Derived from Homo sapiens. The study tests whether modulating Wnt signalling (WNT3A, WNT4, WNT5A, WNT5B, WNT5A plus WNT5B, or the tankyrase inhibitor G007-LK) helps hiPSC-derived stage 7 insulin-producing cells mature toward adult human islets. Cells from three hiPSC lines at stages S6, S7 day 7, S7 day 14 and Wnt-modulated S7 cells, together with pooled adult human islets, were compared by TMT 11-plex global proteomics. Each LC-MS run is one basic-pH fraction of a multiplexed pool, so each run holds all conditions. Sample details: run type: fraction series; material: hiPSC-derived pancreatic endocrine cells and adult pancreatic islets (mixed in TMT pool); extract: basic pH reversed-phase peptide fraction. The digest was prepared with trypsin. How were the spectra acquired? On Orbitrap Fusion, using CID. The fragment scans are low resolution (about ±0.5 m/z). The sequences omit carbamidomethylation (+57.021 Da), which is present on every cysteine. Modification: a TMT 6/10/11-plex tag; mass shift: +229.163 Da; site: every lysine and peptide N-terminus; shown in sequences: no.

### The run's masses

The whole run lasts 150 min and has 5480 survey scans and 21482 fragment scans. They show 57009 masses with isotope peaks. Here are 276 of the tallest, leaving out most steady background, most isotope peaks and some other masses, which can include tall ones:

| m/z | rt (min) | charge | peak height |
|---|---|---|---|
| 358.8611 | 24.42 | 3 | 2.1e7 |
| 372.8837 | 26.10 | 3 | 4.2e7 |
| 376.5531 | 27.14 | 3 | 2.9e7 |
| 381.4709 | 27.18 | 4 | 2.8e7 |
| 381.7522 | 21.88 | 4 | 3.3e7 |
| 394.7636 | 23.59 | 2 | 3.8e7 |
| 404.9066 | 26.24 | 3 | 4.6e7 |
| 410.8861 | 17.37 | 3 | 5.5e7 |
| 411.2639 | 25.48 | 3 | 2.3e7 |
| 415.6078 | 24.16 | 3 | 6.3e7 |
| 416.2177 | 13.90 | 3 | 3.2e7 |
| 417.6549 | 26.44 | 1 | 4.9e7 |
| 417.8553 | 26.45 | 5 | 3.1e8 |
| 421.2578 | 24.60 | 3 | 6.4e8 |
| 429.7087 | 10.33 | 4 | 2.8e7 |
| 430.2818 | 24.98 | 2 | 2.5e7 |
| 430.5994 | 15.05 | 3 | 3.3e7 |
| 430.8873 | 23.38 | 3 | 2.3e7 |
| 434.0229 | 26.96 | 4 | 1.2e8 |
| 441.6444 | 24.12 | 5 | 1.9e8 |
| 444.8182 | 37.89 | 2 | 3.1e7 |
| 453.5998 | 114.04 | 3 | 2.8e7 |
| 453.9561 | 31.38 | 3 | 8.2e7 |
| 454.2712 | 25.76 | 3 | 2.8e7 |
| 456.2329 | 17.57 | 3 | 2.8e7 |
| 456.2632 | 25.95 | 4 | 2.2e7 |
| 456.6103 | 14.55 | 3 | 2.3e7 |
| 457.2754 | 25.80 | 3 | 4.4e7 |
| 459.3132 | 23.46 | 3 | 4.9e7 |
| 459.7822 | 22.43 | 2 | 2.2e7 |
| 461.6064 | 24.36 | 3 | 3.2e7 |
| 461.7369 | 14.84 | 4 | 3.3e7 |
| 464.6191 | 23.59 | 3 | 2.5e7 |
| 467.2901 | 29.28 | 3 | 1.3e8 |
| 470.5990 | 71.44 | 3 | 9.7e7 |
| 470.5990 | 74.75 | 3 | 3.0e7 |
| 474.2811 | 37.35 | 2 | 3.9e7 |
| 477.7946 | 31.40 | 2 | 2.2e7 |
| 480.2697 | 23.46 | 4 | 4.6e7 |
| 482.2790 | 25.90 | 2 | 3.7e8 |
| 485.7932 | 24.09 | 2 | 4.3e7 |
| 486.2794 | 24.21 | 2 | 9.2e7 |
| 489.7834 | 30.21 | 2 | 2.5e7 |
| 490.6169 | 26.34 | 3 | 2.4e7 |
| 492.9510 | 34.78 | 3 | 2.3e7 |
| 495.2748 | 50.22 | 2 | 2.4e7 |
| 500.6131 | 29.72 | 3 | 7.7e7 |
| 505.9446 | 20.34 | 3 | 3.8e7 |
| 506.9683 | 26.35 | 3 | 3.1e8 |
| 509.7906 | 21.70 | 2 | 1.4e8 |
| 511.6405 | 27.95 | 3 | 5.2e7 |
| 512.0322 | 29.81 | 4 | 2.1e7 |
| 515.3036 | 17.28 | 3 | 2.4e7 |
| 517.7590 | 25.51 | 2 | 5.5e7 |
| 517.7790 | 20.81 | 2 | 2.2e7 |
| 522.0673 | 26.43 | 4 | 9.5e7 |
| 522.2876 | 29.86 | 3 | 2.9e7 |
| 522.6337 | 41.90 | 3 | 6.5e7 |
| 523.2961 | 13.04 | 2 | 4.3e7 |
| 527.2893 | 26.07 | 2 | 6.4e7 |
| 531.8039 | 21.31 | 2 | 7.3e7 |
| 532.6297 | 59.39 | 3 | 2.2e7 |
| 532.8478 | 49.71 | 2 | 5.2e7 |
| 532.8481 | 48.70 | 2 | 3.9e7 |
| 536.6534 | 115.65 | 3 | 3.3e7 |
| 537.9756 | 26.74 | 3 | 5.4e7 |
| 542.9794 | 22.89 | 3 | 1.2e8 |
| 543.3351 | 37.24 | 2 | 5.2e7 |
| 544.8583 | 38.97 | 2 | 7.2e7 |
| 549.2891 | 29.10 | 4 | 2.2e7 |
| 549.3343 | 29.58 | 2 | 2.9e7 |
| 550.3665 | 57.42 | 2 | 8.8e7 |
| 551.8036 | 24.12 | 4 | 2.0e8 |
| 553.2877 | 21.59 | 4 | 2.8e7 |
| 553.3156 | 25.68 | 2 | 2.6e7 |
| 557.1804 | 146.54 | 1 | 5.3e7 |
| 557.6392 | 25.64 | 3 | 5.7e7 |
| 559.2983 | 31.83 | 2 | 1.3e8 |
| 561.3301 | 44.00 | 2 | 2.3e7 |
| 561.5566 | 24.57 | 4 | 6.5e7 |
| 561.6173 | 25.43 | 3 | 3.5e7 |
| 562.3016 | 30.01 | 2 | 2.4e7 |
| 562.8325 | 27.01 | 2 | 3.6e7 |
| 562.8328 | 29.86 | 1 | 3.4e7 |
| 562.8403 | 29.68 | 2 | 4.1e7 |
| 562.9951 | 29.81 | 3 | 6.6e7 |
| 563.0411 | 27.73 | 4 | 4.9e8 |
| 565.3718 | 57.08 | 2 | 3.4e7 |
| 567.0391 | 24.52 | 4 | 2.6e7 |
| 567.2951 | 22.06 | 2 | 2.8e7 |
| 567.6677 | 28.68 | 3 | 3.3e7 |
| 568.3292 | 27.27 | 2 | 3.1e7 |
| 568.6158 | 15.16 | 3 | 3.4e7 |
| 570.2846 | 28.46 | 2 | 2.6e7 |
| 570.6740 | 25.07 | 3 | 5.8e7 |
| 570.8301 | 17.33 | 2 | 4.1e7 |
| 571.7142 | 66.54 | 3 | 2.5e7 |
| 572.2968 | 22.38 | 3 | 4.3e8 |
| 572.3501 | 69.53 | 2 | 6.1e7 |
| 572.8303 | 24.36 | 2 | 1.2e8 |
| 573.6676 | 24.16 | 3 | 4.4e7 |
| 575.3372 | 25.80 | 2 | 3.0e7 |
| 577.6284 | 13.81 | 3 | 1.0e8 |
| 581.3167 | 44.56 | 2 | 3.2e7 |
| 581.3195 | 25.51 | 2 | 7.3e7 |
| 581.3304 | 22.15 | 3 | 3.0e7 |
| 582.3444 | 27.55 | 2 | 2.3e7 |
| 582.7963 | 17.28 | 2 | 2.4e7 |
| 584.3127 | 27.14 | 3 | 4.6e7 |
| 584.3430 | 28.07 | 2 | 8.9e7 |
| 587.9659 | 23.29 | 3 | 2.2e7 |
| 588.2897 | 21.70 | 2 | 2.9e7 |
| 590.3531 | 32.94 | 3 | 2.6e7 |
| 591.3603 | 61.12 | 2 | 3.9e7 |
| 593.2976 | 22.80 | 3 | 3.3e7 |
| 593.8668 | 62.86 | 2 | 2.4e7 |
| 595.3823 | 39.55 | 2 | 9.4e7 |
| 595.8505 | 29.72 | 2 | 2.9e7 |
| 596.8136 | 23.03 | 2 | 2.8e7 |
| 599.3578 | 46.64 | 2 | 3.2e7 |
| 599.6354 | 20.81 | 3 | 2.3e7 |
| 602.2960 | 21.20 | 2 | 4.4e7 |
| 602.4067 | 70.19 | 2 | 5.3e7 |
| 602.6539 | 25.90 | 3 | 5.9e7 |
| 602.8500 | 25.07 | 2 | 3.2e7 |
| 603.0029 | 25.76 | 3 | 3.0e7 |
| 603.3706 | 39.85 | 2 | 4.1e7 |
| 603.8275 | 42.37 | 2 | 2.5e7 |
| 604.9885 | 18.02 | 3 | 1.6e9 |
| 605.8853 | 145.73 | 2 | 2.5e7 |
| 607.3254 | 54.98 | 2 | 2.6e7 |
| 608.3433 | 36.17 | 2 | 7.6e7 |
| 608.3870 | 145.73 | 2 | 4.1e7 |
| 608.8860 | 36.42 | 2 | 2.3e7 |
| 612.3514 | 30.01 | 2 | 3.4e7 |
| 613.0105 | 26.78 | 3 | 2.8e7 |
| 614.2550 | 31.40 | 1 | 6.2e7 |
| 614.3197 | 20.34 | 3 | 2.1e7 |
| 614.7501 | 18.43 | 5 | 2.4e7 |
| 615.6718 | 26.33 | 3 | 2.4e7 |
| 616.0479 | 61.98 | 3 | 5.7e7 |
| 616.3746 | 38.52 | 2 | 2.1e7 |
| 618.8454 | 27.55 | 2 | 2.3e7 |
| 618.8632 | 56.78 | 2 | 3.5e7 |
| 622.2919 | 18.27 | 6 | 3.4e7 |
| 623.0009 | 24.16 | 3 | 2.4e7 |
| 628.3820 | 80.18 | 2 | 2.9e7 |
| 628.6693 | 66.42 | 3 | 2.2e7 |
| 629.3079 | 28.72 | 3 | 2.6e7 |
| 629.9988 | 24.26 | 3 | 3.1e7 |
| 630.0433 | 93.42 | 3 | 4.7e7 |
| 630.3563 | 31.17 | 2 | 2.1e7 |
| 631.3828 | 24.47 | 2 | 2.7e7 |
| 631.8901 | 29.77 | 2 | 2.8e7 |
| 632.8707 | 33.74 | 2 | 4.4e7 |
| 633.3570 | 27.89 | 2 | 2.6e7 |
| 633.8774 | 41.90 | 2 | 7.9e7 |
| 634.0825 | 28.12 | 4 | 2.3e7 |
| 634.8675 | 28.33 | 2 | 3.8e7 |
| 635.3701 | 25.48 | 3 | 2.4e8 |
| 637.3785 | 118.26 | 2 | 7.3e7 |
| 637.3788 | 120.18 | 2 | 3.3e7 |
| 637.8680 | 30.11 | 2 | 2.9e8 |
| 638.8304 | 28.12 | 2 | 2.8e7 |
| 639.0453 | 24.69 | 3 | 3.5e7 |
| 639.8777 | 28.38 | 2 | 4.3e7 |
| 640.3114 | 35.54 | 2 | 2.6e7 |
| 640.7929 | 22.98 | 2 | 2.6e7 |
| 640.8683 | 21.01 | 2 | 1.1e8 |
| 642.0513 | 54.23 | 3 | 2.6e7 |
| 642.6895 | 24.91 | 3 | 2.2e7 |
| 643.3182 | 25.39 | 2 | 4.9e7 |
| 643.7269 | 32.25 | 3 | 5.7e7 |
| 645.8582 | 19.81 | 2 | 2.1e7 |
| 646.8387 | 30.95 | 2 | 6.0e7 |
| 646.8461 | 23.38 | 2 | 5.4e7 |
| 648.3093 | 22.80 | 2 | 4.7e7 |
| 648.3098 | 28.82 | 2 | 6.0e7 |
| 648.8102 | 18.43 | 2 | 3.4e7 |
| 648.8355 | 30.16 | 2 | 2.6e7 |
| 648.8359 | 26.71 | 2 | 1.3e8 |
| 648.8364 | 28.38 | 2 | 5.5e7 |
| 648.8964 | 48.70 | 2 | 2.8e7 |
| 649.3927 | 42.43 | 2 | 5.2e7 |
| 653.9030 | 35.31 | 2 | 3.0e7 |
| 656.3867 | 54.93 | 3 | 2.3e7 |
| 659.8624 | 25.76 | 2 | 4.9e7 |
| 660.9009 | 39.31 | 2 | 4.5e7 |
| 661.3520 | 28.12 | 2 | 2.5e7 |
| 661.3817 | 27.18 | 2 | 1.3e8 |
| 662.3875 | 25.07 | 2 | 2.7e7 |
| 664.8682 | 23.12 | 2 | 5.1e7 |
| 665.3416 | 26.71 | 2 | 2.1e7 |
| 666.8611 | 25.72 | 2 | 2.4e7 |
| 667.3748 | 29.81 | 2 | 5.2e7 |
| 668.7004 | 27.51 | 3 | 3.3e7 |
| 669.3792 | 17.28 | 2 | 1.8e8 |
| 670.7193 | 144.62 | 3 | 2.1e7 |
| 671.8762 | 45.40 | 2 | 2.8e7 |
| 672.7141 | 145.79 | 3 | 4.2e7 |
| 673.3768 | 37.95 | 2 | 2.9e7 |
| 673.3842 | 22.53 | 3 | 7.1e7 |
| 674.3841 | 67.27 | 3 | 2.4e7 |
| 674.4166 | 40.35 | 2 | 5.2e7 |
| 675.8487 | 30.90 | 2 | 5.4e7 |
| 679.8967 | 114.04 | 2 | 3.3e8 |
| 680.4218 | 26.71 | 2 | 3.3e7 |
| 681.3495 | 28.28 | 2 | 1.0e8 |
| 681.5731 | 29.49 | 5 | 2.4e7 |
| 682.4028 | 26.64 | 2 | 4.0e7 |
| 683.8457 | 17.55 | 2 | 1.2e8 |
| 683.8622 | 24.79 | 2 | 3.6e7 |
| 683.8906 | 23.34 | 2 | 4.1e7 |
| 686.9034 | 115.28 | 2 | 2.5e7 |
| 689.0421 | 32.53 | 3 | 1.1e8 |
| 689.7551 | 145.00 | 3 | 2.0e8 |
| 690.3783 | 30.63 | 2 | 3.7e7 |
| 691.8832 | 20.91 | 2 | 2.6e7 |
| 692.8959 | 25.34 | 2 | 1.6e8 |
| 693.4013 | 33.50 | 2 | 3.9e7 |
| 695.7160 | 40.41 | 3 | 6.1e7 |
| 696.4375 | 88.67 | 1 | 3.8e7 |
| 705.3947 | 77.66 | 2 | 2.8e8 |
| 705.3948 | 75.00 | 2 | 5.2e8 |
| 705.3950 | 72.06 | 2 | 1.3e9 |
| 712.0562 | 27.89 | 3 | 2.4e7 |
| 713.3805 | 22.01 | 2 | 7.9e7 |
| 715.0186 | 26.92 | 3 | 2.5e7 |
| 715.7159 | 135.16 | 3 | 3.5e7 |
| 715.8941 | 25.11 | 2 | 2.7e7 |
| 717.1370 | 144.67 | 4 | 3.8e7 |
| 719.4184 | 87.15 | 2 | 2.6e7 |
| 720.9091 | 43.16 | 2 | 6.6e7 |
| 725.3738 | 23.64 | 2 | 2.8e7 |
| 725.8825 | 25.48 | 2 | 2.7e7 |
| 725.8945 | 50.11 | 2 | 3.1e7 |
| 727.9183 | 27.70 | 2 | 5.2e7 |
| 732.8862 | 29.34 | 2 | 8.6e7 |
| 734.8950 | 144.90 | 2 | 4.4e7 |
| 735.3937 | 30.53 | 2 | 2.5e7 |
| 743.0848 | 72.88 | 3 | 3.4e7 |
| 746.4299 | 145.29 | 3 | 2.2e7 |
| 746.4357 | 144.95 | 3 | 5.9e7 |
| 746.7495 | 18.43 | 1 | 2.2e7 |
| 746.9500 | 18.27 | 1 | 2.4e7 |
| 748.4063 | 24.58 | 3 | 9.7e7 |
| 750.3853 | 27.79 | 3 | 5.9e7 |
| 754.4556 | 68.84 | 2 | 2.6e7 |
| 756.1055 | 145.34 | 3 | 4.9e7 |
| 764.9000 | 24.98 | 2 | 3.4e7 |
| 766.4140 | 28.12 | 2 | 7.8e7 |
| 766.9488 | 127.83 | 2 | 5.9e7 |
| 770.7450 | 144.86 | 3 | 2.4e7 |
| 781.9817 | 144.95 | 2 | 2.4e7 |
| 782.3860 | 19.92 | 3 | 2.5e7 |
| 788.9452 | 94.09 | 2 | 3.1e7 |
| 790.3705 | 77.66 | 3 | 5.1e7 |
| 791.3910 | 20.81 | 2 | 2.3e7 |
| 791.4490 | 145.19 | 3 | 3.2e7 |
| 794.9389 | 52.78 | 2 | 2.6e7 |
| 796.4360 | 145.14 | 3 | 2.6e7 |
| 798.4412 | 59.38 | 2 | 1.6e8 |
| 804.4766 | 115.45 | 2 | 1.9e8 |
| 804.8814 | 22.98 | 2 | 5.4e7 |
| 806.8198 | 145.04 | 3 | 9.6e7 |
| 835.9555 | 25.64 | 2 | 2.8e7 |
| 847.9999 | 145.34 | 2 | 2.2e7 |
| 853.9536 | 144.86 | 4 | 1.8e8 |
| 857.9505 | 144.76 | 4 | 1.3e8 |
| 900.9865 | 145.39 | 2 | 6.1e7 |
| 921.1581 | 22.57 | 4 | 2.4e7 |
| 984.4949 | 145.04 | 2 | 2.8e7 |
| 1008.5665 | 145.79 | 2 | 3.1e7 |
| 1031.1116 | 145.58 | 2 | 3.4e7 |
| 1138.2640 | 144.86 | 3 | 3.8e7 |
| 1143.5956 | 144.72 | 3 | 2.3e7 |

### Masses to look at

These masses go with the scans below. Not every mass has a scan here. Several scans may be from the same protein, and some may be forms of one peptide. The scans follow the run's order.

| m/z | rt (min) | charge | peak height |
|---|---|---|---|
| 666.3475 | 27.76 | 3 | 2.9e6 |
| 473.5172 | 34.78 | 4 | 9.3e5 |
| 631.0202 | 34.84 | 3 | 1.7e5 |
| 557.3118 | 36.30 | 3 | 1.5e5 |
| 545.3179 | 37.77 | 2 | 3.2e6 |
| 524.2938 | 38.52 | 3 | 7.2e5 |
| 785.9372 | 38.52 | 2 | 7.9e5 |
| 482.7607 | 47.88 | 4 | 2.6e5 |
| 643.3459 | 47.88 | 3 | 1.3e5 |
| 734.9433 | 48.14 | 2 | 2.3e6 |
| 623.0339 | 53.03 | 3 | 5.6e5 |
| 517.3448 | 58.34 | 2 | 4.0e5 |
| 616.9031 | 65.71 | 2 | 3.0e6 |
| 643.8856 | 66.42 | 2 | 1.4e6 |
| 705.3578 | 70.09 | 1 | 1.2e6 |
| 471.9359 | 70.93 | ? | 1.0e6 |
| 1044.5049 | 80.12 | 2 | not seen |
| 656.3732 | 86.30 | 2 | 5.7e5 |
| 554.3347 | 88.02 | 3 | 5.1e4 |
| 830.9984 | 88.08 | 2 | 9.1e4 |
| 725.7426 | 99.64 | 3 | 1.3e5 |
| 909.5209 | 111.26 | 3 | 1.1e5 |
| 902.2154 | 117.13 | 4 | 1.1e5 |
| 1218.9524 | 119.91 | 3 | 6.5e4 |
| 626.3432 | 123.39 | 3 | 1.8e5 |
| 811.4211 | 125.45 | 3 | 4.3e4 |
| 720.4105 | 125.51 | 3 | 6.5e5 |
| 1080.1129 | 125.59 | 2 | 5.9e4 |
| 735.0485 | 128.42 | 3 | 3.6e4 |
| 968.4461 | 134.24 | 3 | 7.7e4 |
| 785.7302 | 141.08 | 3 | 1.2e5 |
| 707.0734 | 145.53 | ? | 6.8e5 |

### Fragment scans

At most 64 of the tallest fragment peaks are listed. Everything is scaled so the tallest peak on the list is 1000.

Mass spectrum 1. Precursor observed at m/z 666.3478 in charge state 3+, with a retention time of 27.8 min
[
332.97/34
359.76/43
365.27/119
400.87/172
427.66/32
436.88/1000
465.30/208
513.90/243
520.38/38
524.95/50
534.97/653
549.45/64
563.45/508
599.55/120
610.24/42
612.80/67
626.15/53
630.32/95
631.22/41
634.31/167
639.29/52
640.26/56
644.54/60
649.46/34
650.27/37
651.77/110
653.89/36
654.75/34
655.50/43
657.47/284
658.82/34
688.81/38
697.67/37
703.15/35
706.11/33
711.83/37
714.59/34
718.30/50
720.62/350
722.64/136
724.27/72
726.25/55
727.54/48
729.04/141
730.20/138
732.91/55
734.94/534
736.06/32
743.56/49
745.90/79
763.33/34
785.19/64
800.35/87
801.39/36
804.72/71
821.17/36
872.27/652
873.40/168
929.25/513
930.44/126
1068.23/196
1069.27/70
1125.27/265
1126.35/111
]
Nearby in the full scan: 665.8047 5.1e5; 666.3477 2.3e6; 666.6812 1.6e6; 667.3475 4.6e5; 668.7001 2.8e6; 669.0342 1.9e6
Fragment assignments:
m/z 718.30: y8
m/z 872.27: y10
m/z 436.88: y10++
m/z 1068.23: y12
m/z 534.97: y12++
m/z 599.55: y13++
m/z 630.32: b5
m/z 729.04: b6
m/z 365.27: b6++
m/z 800.35: b7
m/z 929.25: b8
m/z 465.30: b8++
m/z 1125.27: b10
m/z 563.45: b10++
m/z 640.26: b12++
m/z 688.81: b13++
m/z 400.87: a3 or b7++
m/z 801.39: b7 isotope
m/z 873.40: y10 isotope
m/z 930.44: b8 isotope
m/z 1069.27: y12 isotope
m/z 1126.35: b10 isotope
Candidate: GAASNVAEPVPGPTGGSSGR
Certainty: fairly confident, 90%
Source protein: Fibroblast growth factor-binding protein 3 (FGFBP3, Q8TAT2)

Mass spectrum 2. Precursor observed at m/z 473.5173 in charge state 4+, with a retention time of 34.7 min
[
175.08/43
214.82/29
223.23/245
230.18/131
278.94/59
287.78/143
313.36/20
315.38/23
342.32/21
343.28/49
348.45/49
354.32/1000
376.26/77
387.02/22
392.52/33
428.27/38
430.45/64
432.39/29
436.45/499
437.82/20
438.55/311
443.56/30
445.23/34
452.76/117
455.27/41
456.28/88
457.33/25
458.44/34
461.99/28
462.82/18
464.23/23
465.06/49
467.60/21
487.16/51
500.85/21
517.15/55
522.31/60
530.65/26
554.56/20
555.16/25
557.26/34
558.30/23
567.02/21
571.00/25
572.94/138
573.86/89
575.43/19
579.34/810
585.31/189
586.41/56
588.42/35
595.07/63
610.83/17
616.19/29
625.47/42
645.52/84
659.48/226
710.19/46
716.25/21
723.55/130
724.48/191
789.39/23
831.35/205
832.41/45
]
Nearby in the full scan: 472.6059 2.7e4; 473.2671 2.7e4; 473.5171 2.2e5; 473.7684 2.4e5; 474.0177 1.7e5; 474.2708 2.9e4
Fragment assignments:
m/z 175.08: y1
m/z 445.23: y3
m/z 223.23: y3++
m/z 287.78: y4++
m/z 354.32: y6+++
m/z 588.42: y7++
m/z 436.45: y8+++
m/z 456.28: b2
m/z 585.31: b3
m/z 716.25: b4
m/z 831.35: b5
m/z 659.48: b7++
m/z 572.94: b10+++
m/z 579.34: y7-H2O++
m/z 457.33: b2 isotope
m/z 586.41: b3 isotope
m/z 832.41: b5 isotope
Candidate: ILEMDKEENRR
Certainty: confident, 99%
Source protein: RNA demethylase ALKBH5 (ALKBH5, Q6P6C2)

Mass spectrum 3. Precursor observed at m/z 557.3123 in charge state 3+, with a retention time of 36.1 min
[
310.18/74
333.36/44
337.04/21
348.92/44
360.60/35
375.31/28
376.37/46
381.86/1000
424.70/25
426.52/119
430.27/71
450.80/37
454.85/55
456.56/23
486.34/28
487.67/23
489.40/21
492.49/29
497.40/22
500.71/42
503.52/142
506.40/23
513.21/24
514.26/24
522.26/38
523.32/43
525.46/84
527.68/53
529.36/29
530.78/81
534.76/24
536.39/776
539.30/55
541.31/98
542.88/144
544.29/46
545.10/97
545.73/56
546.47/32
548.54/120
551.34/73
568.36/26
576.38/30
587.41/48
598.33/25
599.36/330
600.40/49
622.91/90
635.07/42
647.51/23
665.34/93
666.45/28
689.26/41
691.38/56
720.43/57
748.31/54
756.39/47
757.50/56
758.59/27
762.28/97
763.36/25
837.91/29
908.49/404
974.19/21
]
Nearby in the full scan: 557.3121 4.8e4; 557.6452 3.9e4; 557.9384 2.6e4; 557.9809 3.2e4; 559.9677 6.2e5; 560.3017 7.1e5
Fragment assignments:
m/z 568.36: y6
m/z 665.34: y7
m/z 762.28: y8
m/z 381.86: y8++
m/z 536.39: y11++
m/z 486.34: b2
m/z 599.36: b3
m/z 908.49: b6
m/z 503.52: b7++
m/z 622.91: b10++
m/z 542.88: b8-H2O++
m/z 600.40: b3 isotope
m/z 666.45: y7 isotope
m/z 763.36: y8 isotope
Candidate: QQLPPDPPAAPPGR
Certainty: confident, 99%
Source protein: AT-rich interactive domain-containing protein 3A (ARID3A, Q99856)

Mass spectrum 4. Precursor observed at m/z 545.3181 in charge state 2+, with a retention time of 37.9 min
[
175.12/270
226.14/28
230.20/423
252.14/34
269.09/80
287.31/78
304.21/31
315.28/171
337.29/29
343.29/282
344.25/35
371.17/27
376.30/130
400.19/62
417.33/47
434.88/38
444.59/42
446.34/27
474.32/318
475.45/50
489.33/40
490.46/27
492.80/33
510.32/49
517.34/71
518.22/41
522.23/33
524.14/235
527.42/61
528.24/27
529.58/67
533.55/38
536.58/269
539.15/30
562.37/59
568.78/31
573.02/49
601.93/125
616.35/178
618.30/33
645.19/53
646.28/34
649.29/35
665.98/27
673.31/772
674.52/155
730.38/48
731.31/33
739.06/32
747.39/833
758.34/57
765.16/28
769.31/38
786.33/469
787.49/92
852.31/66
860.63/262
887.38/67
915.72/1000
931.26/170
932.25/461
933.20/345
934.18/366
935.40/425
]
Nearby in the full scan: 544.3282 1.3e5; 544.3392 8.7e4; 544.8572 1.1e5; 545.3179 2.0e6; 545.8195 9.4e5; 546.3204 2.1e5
Fragment assignments:
m/z 175.12: y1
m/z 304.21: y2
m/z 417.33: y3
m/z 616.35: y5
m/z 747.39: y6
m/z 343.29: b1
m/z 474.32: b2
m/z 673.31: b4
m/z 400.19: y3-NH3
m/z 730.38: y6-NH3
m/z 315.28: a1
m/z 446.34: a2
m/z 517.34: a3
m/z 536.58: parent-H2O++
m/z 475.45: b2 isotope
Candidate: IMAQIER
Certainty: fairly confident, 95%
Source protein: SWI/SNF-related matrix-associated actin-dependent regulator of chromatin subfamily A member 5 (SMARCA5, O60264) (or a close relative)

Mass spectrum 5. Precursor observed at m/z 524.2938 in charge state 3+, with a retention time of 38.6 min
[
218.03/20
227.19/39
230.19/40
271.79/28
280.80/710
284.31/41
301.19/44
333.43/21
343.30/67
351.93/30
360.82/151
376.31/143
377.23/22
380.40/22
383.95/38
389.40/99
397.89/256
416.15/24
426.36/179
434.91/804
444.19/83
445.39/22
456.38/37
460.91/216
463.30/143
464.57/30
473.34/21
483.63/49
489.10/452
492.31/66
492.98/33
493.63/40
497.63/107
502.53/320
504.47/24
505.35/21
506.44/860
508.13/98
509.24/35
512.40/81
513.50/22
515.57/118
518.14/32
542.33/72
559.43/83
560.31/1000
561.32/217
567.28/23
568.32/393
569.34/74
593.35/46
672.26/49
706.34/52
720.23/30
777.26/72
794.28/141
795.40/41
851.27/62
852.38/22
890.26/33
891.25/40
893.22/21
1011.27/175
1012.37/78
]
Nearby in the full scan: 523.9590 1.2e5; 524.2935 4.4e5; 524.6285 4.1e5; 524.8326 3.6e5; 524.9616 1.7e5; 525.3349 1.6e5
Fragment assignments:
m/z 376.31: y1
m/z 463.30: y2
m/z 560.31: y3
m/z 280.80: y3++
m/z 720.23: y4
m/z 360.82: y4++
m/z 389.40: y5++
m/z 502.53: y7++
m/z 343.30: b1
m/z 568.32: b3
m/z 794.28: b5
m/z 397.89: b5++
m/z 426.36: b6++
m/z 1011.27: b7
m/z 506.44: b7++
m/z 542.33: y3-H2O
m/z 377.23: y1 isotope
m/z 561.32: y3 isotope
m/z 569.34: b3 isotope
m/z 795.40: b5 isotope
m/z 1012.37: b7 isotope
Candidate: LPQPEGCPSK
Certainty: confident, 99%
Source protein: Inactive tyrosine-protein kinase 7 (PTK7, Q13308)

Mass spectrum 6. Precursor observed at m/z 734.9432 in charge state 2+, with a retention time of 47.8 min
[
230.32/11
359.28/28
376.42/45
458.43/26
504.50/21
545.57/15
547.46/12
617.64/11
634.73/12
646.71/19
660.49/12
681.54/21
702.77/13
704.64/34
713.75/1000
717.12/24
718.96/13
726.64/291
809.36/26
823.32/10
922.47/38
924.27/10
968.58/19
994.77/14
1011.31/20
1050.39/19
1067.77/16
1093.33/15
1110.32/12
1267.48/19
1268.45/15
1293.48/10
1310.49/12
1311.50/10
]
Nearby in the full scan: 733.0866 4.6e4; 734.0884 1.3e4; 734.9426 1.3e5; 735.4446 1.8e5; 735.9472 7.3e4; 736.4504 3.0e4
Fragment assignments:
m/z 376.42: y1
m/z 458.43: b2
Candidate: EVLGDGVPPK
Certainty: doubtful, 30%
Source protein: Ubiquitin carboxyl-terminal hydrolase 32 (USP32, Q8NFA0), if the peptide is right

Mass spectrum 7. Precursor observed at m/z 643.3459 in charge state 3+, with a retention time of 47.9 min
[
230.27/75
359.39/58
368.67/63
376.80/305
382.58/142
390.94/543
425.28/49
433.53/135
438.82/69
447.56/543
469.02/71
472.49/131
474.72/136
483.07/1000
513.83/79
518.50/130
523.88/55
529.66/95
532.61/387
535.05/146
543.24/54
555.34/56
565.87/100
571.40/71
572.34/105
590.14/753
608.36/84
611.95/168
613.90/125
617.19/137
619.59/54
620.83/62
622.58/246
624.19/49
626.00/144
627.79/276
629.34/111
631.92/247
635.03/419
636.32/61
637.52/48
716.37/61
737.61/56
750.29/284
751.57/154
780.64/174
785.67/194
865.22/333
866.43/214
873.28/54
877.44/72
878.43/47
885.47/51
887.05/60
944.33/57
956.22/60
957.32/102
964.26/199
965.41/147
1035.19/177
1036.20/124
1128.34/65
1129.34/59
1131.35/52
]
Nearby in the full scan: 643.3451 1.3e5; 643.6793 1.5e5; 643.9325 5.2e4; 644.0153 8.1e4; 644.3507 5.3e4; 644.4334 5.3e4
Fragment assignments:
m/z 635.03: y5
m/z 750.29: y6
m/z 865.22: y7
m/z 433.53: y7++
m/z 1035.19: y9
m/z 518.50: y9++
m/z 572.34: b3
m/z 390.94: b5++
m/z 447.56: b6++
m/z 532.61: b8++
m/z 590.14: b9++
m/z 785.67: b12++
m/z 877.44: b14++
m/z 617.19: y5-H2O
m/z 1131.35: y10-NH3
m/z 483.07: y8++ or b7++
m/z 964.26: y8 or b7
m/z 1036.20: y9 isotope
Candidate: RGEAHLAVN[Deamidated]DFELAR
Certainty: fairly confident, 95%
Source protein: Peptidyl-prolyl cis-trans isomerase FKBP4 (FKBP4, Q02790)

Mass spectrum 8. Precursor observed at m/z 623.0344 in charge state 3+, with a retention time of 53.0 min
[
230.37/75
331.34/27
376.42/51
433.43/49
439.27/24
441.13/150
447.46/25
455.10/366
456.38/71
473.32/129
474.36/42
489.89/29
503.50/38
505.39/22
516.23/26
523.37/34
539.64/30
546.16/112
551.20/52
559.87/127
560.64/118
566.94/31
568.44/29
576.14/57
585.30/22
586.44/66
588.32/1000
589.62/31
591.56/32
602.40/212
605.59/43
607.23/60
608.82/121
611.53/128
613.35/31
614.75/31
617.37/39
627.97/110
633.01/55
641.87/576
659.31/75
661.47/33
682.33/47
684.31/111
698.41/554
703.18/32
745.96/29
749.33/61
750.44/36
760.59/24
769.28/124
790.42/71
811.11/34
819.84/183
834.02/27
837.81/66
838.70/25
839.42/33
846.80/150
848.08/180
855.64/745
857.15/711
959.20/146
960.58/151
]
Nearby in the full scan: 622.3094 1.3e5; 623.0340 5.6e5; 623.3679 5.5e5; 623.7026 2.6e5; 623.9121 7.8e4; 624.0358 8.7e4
Fragment assignments:
m/z 473.32: y4
m/z 586.44: y5
m/z 749.33: y6
m/z 769.28: y11++
m/z 331.34: b1
m/z 455.10: b4++
m/z 559.87: b6++
m/z 641.87: b7++
m/z 698.41: b8++
m/z 846.80: b11++
m/z 523.37: a3
m/z 474.36: y4 isotope
m/z 750.44: y6 isotope
Candidate: TGYKPLYIPSNR
Certainty: confident, 99%
Source protein: Glucosidase 2 subunit beta (PRKCSH, P14314)

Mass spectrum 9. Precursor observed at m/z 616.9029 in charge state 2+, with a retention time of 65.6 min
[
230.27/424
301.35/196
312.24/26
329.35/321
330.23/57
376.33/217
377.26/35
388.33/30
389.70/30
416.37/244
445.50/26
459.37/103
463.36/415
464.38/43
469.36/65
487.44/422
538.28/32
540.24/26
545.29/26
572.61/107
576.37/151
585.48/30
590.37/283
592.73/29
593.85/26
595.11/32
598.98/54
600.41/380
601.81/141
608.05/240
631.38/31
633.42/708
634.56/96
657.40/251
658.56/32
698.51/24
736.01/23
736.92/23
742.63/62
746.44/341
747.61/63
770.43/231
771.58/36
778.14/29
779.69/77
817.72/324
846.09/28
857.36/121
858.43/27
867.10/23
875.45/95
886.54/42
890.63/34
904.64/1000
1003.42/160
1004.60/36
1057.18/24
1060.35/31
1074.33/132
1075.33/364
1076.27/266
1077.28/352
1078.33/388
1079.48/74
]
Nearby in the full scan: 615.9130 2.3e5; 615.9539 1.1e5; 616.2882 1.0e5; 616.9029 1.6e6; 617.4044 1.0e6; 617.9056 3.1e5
Fragment assignments:
m/z 376.33: y1
m/z 463.36: y2
m/z 576.37: y3
m/z 633.42: y4
m/z 746.44: y5
m/z 817.72: y6
m/z 904.64: y7
m/z 329.35: b1
m/z 416.37: b2
m/z 487.44: b3
m/z 600.41: b4
m/z 657.40: b5
m/z 770.43: b6
m/z 857.36: b7
m/z 886.54: y7-H2O
m/z 469.36: b3-H2O
m/z 301.35: a1
m/z 388.33: a2
m/z 459.37: a3
m/z 742.63: a6
m/z 608.05: parent-H2O++
m/z 377.26: y1 isotope
m/z 464.38: y2 isotope
m/z 634.56: y4 isotope
m/z 658.56: b5 isotope
m/z 747.61: y5 isotope
m/z 771.58: b6 isotope
m/z 858.43: b7 isotope
Candidate: VSALGLSK
Certainty: confident, 99%
Source protein: Inactive tyrosine-protein kinase 7 (PTK7, Q13308)

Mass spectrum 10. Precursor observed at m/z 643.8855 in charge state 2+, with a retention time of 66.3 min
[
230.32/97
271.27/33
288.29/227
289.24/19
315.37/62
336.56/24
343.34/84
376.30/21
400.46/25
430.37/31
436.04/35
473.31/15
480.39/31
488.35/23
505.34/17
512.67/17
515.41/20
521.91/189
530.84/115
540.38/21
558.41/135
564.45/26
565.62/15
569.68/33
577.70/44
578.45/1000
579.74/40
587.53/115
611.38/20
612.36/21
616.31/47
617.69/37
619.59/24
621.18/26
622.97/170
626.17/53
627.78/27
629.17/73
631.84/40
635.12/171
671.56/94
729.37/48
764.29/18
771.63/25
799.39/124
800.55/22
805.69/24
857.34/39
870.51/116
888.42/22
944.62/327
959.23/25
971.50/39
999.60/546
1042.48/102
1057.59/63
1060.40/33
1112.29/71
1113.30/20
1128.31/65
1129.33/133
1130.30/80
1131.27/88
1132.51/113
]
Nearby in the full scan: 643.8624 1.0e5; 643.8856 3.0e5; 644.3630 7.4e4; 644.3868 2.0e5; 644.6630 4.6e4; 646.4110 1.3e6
Fragment assignments:
m/z 288.29: y2
m/z 488.35: y4
m/z 616.31: y5
m/z 944.62: y8
m/z 343.34: b1
m/z 430.37: b2
m/z 558.41: b3
m/z 671.56: b4
m/z 870.51: b6
m/z 999.60: b7
m/z 271.27: y2-NH3
m/z 540.38: b3-H2O
m/z 315.37: a1
m/z 771.63: a5
m/z 635.12: parent-H2O++
Candidate: ISQLQAELR
Certainty: confident, 99%
Source protein: Galactosylgalactosylxylosylprotein 3-beta-glucuronosyltransferase 3 (B3GAT3, O94766)

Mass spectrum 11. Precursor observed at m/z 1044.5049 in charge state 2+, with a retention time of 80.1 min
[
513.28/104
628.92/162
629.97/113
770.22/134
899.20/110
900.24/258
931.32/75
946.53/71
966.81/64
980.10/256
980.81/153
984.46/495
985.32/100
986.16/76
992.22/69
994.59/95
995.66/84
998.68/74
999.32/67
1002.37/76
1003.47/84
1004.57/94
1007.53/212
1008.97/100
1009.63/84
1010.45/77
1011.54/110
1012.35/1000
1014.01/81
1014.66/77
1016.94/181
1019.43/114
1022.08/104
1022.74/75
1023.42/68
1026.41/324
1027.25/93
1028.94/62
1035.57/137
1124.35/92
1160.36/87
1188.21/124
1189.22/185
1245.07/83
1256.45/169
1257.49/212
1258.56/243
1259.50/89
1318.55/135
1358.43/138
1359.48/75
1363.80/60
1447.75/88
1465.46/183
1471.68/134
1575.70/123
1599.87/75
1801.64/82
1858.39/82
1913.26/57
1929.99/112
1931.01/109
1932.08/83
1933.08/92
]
Fragment assignments:
m/z 900.24: y7
m/z 1189.22: y9
m/z 1318.55: y10
m/z 1447.75: y11
m/z 1575.70: y12
m/z 1801.64: y14
m/z 513.28: b3
m/z 770.22: b5
m/z 899.20: b6
m/z 1188.21: b8
m/z 1358.43: b10
m/z 1471.68: b11
m/z 1012.35: y8-NH3
m/z 1160.36: a8
m/z 1035.57: parent-H2O++
m/z 1359.48: b10 isotope
Candidate: GPEQEECEGLLQQWR
Certainty: confident, 99%
Source protein: Protein angel homolog 1 (ANGEL1, Q9UNK9)

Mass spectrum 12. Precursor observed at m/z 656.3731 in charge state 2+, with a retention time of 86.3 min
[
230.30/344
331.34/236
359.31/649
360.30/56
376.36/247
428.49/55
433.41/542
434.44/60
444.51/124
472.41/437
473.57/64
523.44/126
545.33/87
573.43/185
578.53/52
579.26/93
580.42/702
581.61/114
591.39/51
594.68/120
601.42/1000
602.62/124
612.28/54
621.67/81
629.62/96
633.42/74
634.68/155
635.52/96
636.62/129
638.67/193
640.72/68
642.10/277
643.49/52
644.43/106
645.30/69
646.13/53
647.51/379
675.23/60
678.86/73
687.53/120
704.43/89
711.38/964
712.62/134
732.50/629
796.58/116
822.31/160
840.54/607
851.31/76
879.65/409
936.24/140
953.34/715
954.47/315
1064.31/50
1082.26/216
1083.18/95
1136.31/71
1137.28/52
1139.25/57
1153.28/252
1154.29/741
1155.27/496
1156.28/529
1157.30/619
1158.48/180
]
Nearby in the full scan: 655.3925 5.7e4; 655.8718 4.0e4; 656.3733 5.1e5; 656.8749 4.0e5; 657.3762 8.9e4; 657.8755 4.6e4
Fragment assignments:
m/z 376.36: y1
m/z 433.41: y2
m/z 580.42: y3
m/z 711.38: y4
m/z 840.54: y5
m/z 359.31: b1
m/z 472.41: b2
m/z 601.42: b3
m/z 732.50: b4
m/z 879.65: b5
m/z 331.34: a1
m/z 444.51: a2
m/z 573.43: a3
m/z 704.43: a4
m/z 647.51: parent-H2O++
m/z 360.30: b1 isotope
m/z 434.44: y2 isotope
m/z 473.57: b2 isotope
m/z 581.61: y3 isotope
m/z 602.62: b3 isotope
Candidate: ELEMFGK
Certainty: confident, 99%
Source protein: Inactive tyrosine-protein kinase 7 (PTK7, Q13308)

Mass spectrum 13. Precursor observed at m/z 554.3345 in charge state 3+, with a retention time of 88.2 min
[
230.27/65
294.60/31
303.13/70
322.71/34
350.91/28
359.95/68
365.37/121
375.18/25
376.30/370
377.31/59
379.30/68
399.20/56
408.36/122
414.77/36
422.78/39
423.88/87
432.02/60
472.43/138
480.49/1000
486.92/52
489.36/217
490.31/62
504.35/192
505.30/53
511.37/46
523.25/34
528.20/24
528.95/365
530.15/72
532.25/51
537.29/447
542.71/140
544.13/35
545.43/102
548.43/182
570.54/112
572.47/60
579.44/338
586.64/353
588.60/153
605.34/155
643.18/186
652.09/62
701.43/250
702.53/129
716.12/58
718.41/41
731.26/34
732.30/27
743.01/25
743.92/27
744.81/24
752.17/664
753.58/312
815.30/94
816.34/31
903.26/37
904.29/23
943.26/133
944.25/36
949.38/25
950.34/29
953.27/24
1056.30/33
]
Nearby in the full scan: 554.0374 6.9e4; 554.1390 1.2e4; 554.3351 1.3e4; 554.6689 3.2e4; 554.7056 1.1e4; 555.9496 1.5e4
Fragment assignments:
m/z 376.30: y1
m/z 504.35: y2
m/z 605.34: y3
m/z 718.41: y4
m/z 423.88: y5++
m/z 480.49: y6++
m/z 815.30: b5
m/z 408.36: b5++
m/z 528.95: b7++
m/z 579.44: b8++
m/z 643.18: b9++
m/z 701.43: y4-NH3
m/z 570.54: b8-H2O++
m/z 472.43: b6++ or b2
m/z 548.43: parent-H2O+++
m/z 377.31: y1 isotope
m/z 505.30: y2 isotope
m/z 816.34: b5 isotope
Candidate: LEETIQITQK
Certainty: confident, 99%
Source protein: Vacuolar protein sorting-associated protein 8 homolog (VPS8, Q8N3P4)

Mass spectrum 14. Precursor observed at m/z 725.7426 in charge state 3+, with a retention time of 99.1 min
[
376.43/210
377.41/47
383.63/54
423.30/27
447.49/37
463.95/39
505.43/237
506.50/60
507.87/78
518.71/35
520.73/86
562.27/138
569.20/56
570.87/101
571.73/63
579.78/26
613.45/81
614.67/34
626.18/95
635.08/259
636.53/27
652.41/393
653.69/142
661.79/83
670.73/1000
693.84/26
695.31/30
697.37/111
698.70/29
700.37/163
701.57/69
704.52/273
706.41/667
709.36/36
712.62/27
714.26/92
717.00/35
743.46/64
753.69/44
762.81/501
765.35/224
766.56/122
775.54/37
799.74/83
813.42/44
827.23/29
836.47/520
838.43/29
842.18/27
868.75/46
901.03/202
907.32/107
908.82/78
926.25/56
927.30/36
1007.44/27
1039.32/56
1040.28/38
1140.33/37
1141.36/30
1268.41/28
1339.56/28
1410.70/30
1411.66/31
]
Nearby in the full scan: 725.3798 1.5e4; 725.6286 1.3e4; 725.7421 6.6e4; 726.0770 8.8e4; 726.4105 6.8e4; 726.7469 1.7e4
Fragment assignments:
m/z 376.43: y1
m/z 505.43: y2
m/z 652.41: y3
m/z 765.35: y4
m/z 836.47: y5
m/z 907.32: y6
m/z 613.45: b4
m/z 700.37: b5
m/z 520.73: b8++
m/z 570.87: b9++
m/z 635.08: b10++
m/z 670.73: b11++
m/z 1410.70: b12
m/z 762.81: b13++
m/z 626.18: b10-H2O++
m/z 562.27: b9-H2O++ or b9-NH3++
m/z 697.37: b12-H2O++ or b12-NH3++
m/z 377.41: y1 isotope
m/z 506.50: y2 isotope
m/z 701.57: b5 isotope
m/z 1411.66: b12 isotope
Candidate: LQAASPELTQAAIM[Oxidation]EK
Certainty: confident, 99%
Source protein: Aromatic-L-amino-acid decarboxylase (DDC, P20711)

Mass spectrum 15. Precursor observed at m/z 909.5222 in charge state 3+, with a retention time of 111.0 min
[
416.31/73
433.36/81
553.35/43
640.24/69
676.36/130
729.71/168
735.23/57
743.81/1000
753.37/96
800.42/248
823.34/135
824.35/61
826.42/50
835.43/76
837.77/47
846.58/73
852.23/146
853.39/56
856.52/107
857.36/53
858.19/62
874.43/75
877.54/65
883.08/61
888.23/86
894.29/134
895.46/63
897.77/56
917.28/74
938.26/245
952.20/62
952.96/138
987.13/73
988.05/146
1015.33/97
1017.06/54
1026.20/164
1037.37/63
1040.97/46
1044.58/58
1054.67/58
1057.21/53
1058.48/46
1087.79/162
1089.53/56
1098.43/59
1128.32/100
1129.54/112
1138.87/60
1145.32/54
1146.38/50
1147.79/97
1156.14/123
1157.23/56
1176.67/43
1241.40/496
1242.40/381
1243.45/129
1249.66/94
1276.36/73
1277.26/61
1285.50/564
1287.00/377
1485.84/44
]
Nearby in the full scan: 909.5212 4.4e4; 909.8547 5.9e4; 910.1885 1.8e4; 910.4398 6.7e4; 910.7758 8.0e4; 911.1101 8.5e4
Fragment assignments:
m/z 433.36: y2
m/z 676.36: y5
m/z 823.34: y6
m/z 894.29: y7
m/z 1057.21: y8
m/z 1241.40: y10
m/z 800.42: y11++
m/z 856.52: y12++
m/z 938.26: y13++
m/z 988.05: y14++
m/z 1087.79: y16++
m/z 1156.14: y17++
m/z 640.24: b4
m/z 753.37: b5
m/z 852.23: b6
m/z 1015.33: b7
m/z 1128.32: b8
m/z 1485.84: b9
m/z 743.81: b9++
m/z 835.43: b11++
m/z 952.96: b13++
m/z 1026.20: b14++
m/z 1054.67: b15++
m/z 735.23: b5-H2O
m/z 1147.79: b17++ or y17-NH3++
m/z 824.35: y6 isotope
m/z 853.39: b6 isotope
m/z 895.46: y7 isotope
m/z 1242.40: y10 isotope
Candidate: GEHSIVYLKPSYAFGSVGK
Certainty: confident, 99%
Source protein: Peptidyl-prolyl cis-trans isomerase FKBP4 (FKBP4, Q02790)

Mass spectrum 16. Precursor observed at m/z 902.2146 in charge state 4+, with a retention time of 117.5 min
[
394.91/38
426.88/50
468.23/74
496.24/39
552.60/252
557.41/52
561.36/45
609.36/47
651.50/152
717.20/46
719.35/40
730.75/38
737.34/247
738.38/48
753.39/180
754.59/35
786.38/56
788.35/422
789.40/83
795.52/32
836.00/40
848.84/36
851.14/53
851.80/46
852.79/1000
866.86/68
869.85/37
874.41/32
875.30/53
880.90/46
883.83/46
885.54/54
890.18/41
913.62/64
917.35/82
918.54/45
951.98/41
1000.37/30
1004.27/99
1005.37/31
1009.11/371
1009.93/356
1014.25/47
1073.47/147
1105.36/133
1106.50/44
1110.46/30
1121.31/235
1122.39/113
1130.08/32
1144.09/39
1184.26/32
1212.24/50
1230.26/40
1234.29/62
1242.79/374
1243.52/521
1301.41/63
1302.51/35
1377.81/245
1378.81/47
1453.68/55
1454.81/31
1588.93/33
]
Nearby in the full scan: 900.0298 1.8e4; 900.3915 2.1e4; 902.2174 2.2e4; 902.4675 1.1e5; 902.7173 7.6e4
Fragment assignments:
m/z 788.35: y7
m/z 917.35: y8
m/z 1004.27: y9
m/z 1105.36: y10
m/z 651.50: y12++
m/z 866.86: y16++
m/z 1009.11: y19++
m/z 1073.47: y20++
m/z 1130.08: y21++
m/z 1243.52: y23++
m/z 1377.81: y26++
m/z 753.39: b5
m/z 1588.93: b13
m/z 1121.31: b9 or y21-H2O++
m/z 754.59: b5 isotope
m/z 789.40: y7 isotope
m/z 918.54: y8 isotope
m/z 1005.37: y9 isotope
m/z 1106.50: y10 isotope
Candidate: TPEPVVPTAPELQPSTSTDQPVTSEPTSQVTR
Certainty: fairly confident, 90%
Source protein: Mediator of DNA damage checkpoint protein 1 (MDC1, Q14676)

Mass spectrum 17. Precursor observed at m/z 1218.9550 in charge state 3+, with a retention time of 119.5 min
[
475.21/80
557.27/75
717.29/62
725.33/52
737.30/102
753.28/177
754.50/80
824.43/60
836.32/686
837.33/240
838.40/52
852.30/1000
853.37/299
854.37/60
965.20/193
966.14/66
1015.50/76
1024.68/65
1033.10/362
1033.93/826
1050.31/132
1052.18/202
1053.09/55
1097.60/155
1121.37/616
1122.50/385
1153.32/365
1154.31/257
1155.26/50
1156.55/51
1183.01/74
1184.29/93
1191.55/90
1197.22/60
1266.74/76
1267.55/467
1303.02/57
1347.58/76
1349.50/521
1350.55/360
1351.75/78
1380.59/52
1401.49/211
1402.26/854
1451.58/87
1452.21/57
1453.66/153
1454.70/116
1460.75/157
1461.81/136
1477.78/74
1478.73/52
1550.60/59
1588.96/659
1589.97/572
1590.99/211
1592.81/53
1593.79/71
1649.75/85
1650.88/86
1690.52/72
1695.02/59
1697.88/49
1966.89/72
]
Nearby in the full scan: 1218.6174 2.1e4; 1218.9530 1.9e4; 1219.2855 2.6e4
Fragment assignments:
m/z 475.21: y4
m/z 836.32: y7
m/z 965.20: y8
m/z 1052.18: y9
m/z 1153.32: y10
m/z 1349.50: y12
m/z 1477.78: y13
m/z 1592.81: y14
m/z 1033.93: y19++
m/z 1097.60: y20++
m/z 1267.55: y23++
m/z 1401.49: y26++
m/z 1451.58: y27++
m/z 557.27: b3
m/z 753.28: b5
m/z 852.30: b6
m/z 1050.31: b8
m/z 1121.37: b9
m/z 1347.58: b11
m/z 1460.75: b12
m/z 1588.96: b13
m/z 725.33: a5
m/z 824.43: a6
m/z 837.33: y7 isotope
m/z 853.37: b6 isotope
m/z 966.14: y8 isotope
m/z 1053.09: y9 isotope
m/z 1122.50: b9 isotope
m/z 1154.31: y10 isotope
m/z 1350.55: y12 isotope
m/z 1461.81: b12 isotope
m/z 1478.73: y13 isotope
m/z 1589.97: b13 isotope
Candidate: TPEPVVPTAPELQPSTSTDQPVTSEPTYQATR via the M+1 peak
Certainty: leaning, 70%
Competing matches: TPEPVVPTAPELQPSTSTDQ[Deamidated]PVTSEPTYQATR (doubtful, 25%)
The 1 Da shift has two readings: isotope or deamidation.
Source protein: Mediator of DNA damage checkpoint protein 1 (MDC1, Q14676)

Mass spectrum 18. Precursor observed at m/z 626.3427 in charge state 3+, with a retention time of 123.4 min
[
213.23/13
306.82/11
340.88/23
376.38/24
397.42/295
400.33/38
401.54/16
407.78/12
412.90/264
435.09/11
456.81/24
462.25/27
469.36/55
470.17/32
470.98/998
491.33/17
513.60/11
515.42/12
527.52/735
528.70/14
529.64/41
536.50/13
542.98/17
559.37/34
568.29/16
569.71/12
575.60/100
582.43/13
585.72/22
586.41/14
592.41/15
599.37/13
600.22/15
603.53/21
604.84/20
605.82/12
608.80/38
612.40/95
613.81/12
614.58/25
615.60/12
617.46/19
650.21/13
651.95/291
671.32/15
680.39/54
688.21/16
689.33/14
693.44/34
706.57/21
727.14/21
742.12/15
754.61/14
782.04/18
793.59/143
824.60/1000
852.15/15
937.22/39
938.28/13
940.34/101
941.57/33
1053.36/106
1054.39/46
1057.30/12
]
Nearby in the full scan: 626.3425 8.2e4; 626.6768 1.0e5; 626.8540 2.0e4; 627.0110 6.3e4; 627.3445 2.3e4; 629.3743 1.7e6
Fragment assignments:
m/z 400.33: y3
m/z 612.40: y5
m/z 824.60: y7
m/z 412.90: y7++
m/z 469.36: y8++
m/z 680.39: b5
m/z 793.59: b6
m/z 397.42: b6++
m/z 940.34: b7
m/z 470.98: b7++
m/z 527.52: b8++
m/z 575.60: b9++
Candidate: PAGPQLFLPDPDPQR
Certainty: confident, 99%
Source protein: Protein PAXX (PAXX, Q9BUH6)

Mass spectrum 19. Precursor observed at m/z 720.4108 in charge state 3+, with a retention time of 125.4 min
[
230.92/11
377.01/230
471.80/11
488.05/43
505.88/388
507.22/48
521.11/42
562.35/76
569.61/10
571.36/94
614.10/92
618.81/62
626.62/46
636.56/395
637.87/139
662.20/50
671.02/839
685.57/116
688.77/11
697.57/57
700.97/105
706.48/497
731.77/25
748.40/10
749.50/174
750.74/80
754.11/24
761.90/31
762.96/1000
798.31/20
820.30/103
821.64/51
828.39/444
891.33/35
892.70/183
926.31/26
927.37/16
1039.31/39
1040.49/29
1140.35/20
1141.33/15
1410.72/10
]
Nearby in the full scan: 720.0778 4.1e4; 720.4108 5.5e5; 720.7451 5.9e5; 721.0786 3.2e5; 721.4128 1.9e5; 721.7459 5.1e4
Against scan 14, this peptide measures about 16.00 Da lighter. The peaks in common include scan 14's b12. Moved by the same mass: scan 14's y3 to 636.56, y4 to 749.50, y5 to 820.30, y6 to 891.33.
Fragment assignments:
m/z 636.56: y3
m/z 749.50: y4
m/z 820.30: y5
m/z 891.33: y6
m/z 1410.72: b12
m/z 828.39: b14++
m/z 892.70: b15++
Candidate: LQAASPELTQAAIMEK
Certainty: fairly confident, 90%
Source protein: Aromatic-L-amino-acid decarboxylase (DDC, P20711)

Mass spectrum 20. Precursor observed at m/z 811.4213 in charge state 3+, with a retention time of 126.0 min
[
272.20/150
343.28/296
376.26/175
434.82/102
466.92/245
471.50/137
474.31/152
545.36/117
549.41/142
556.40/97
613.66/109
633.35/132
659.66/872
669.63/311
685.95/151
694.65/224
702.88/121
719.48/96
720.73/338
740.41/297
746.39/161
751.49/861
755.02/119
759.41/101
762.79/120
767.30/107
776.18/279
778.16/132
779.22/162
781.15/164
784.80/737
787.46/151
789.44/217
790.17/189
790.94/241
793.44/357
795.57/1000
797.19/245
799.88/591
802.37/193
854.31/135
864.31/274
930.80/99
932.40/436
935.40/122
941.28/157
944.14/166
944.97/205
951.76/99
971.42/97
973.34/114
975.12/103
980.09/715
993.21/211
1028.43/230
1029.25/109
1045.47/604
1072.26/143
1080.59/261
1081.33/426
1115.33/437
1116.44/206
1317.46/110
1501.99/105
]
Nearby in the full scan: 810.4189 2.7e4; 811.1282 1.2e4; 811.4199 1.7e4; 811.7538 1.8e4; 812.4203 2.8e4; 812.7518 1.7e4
Fragment assignments:
m/z 272.20: y2
m/z 343.28: y3
m/z 474.31: y4
m/z 545.36: y5
m/z 864.31: y8
m/z 993.21: y9
m/z 1317.46: y12
m/z 659.66: y12++
m/z 702.88: y13++
m/z 746.39: y14++
m/z 556.40: b3
m/z 740.41: b5
m/z 854.31: b6
m/z 1028.43: b8
m/z 1115.33: b9
m/z 720.73: b12++
m/z 784.80: b13++
m/z 980.09: b17++
m/z 1081.33: b19++
m/z 935.40: b16-H2O++
m/z 790.17: y15++ or y7-NH3
m/z 1045.47: b18++ or y20++
m/z 1029.25: b8 isotope
m/z 1116.44: b9 isotope
Candidate: NVLLANSSSPQVEGDFAMAPR
Certainty: confident, 99%
Source protein: Protein angel homolog 1 (ANGEL1, Q9UNK9)

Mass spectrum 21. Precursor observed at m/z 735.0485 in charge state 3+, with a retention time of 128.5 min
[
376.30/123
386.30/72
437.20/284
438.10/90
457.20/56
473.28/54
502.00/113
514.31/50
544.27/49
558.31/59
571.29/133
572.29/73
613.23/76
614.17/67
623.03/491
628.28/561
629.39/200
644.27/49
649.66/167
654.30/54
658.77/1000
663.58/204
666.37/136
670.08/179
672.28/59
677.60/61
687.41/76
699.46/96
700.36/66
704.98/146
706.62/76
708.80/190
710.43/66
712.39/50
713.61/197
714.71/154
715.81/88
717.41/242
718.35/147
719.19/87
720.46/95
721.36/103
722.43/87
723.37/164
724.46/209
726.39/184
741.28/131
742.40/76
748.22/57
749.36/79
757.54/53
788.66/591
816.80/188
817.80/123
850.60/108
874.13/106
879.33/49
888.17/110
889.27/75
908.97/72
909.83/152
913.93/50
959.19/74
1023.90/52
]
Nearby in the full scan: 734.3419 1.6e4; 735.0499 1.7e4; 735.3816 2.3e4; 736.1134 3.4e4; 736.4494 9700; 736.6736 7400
Fragment assignments:
m/z 386.30: y4
m/z 457.20: y5
m/z 514.31: y6
m/z 571.29: y7
m/z 628.28: y8
m/z 741.28: y9
m/z 687.41: b4
m/z 437.20: b6++
m/z 502.00: b7++
m/z 558.31: b8++
m/z 623.03: b9++
m/z 658.77: b10++
m/z 788.66: b12++
m/z 816.80: b13++
m/z 874.13: b15++
m/z 909.83: b16++
m/z 629.39: y8 isotope
m/z 742.40: y9 isotope
Candidate: ERTAADELEAFLGGGAPGGR
Certainty: confident, 99%
Source protein: Rab-like protein 6 (RABL6, Q3YEC7)

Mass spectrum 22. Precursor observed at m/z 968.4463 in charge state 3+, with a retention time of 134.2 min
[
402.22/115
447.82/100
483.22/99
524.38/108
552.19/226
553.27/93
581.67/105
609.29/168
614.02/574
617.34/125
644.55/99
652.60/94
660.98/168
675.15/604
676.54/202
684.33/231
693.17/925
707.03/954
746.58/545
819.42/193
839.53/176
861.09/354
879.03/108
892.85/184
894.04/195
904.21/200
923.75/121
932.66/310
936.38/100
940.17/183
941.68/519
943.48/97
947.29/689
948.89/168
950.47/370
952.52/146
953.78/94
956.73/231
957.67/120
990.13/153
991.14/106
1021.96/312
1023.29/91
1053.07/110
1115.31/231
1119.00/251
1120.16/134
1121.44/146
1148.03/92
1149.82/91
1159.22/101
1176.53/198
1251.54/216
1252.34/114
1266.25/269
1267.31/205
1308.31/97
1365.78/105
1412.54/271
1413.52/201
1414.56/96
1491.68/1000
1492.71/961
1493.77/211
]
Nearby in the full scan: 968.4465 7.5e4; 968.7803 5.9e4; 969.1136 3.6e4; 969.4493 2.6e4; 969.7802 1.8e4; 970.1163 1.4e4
Fragment assignments:
m/z 402.22: y3
m/z 675.15: y6
m/z 861.09: y7
m/z 990.13: y8
m/z 1266.25: y10
m/z 1491.68: y12
m/z 746.58: y12++
m/z 839.53: y13++
m/z 1148.03: y19++
m/z 1176.53: y20++
m/z 552.19: b3
m/z 609.29: b4
m/z 447.82: b7++
m/z 483.22: b8++
m/z 614.02: b10++
m/z 1412.54: b11
m/z 707.03: b11++
m/z 819.42: b13++
m/z 892.85: b14++
m/z 1021.96: b16++
m/z 1115.31: b17++
m/z 1251.54: b20++
m/z 1308.31: b21++
m/z 947.29: b8-H2O
m/z 553.27: b3 isotope
m/z 991.14: y8 isotope
m/z 1267.31: y10 isotope
m/z 1413.52: b11 isotope
m/z 1492.71: y12 isotope
Candidate: ANHGPGMAM[Oxidation]NWPQFEEWSADLNR
Certainty: fairly confident, 95%
Competing matches: ANHGPGM[Oxidation]AMNWPQFEEWSADLNR (doubtful, 5%)
The site of the modification is ambiguous.
Source protein: Protein kinase C and casein kinase substrate in neurons protein 2 (PACSIN2, Q9UNF0)

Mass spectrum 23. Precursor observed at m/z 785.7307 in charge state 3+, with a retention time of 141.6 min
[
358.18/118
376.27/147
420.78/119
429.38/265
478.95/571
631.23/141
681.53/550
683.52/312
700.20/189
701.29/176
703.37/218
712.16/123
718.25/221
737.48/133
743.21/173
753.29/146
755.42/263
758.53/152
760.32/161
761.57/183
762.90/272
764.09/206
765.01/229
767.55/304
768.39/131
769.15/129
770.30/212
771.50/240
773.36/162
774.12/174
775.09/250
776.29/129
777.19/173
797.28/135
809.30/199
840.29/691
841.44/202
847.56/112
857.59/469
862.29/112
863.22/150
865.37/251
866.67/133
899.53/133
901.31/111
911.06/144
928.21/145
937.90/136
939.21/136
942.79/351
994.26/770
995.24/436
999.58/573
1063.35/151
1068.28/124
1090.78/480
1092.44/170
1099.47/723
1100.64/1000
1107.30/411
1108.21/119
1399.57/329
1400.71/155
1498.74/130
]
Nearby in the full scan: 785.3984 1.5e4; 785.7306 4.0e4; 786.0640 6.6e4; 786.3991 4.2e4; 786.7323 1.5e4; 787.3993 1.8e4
Fragment assignments:
m/z 760.32: y5
m/z 857.59: y6
m/z 429.38: y6++
m/z 478.95: y7++
m/z 681.53: y10++
m/z 863.22: y13++
m/z 942.79: y14++
m/z 999.58: y15++
m/z 358.18: b1
m/z 631.23: b3
m/z 718.25: b4
m/z 865.37: b5
m/z 994.26: b6
m/z 1107.30: b7
m/z 1399.57: b9
m/z 1498.74: b10
m/z 1090.78: b15++
m/z 743.21: y5-NH3
m/z 840.29: y6-NH3
m/z 700.20: b9++ or b4-H2O
m/z 841.44: y6-NH3 isotope
m/z 995.24: b6 isotope
m/z 1108.21: b7 isotope
m/z 1400.71: b9 isotope
Candidate: QLCSFEIYEVPWENRR
Certainty: confident, 99%
Source protein: Cystatin-SN (CST1, P01037)

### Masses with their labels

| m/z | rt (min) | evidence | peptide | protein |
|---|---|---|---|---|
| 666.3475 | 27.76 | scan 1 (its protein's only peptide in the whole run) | GAASNVAEPVPGPTGGSSGR | FGFBP3 (rests on one peptide) |
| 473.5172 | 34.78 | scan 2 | ILEMDKEENRR | ALKBH5 |
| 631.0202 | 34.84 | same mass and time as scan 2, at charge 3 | ILEMDKEENRR | ALKBH5 |
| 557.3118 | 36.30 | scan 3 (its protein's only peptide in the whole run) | QQLPPDPPAAPPGR | ARID3A (rests on one peptide) |
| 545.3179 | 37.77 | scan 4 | IMAQIER | SMARCA5 (or a close relative) |
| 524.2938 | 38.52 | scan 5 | LPQPEGCPSK | PTK7 |
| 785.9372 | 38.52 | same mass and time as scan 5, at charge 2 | LPQPEGCPSK | PTK7 |
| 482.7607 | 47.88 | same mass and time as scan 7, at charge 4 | RGEAHLAVN[Deamidated]DFELAR | FKBP4 |
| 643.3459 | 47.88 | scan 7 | RGEAHLAVN[Deamidated]DFELAR | FKBP4 |
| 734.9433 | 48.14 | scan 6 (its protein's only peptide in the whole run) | EVLGDGVPPK (only a guess) | USP32, if the peptide is right (rests on one peptide) |
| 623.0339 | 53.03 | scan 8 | TGYKPLYIPSNR | PRKCSH |
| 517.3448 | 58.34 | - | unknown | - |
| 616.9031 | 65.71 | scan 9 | VSALGLSK | PTK7 |
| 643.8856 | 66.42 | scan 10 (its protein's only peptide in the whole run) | ISQLQAELR | B3GAT3 (rests on one peptide) |
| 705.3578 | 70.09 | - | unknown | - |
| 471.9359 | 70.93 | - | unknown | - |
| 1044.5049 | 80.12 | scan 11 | GPEQEECEGLLQQWR | ANGEL1 |
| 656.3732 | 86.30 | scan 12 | ELEMFGK | PTK7 |
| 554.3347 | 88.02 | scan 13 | LEETIQITQK | VPS8 |
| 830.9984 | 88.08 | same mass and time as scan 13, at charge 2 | LEETIQITQK | VPS8 |
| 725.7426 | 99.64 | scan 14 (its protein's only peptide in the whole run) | LQAASPELTQAAIM[Oxidation]EK | DDC (rests on one peptide) |
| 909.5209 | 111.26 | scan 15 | GEHSIVYLKPSYAFGSVGK | FKBP4 |
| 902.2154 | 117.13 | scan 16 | TPEPVVPTAPELQPSTSTDQPVTSEPTSQVTR | MDC1 |
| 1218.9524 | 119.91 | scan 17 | TPEPVVPTAPELQPSTSTDQPVTSEPTYQATR via the M+1 peak (uncertain) | MDC1 |
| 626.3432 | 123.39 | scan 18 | PAGPQLFLPDPDPQR | PAXX |
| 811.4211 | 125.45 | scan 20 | NVLLANSSSPQVEGDFAMAPR | ANGEL1 |
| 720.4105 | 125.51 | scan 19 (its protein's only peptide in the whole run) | LQAASPELTQAAIMEK | DDC (rests on one peptide) |
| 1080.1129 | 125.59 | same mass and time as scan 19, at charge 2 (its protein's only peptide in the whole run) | LQAASPELTQAAIMEK | DDC (rests on one peptide) |
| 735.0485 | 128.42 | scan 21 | ERTAADELEAFLGGGAPGGR | RABL6 |
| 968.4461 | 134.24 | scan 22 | ANHGPGMAM[Oxidation]NWPQFEEWSADLNR (site uncertain) | PACSIN2 |
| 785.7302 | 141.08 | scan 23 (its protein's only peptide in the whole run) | QLCSFEIYEVPWENRR | CST1 (rests on one peptide) |
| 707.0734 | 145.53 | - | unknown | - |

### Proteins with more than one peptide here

- Scans 5, 9 and 12: 3 peptides of Inactive tyrosine-protein kinase 7 (PTK7, Q13308). These scans cover residues 846-852, 946-953 and 1026-1035 of its 1070 residues.
- Scans 7 and 15: 2 peptides of Peptidyl-prolyl cis-trans isomerase FKBP4 (FKBP4, Q02790). These scans cover residues 214-232 and 359-373 of its 459 residues.
- Scans 11 and 20: 2 peptides of Protein angel homolog 1 (ANGEL1, Q9UNK9). These scans cover residues 30-65 of its 670 residues.
- Scans 16 and 17: 2 peptides of Mediator of DNA damage checkpoint protein 1 (MDC1, Q14676). These scans cover residues 1157-1188 and 1239-1270 of its 2089 residues.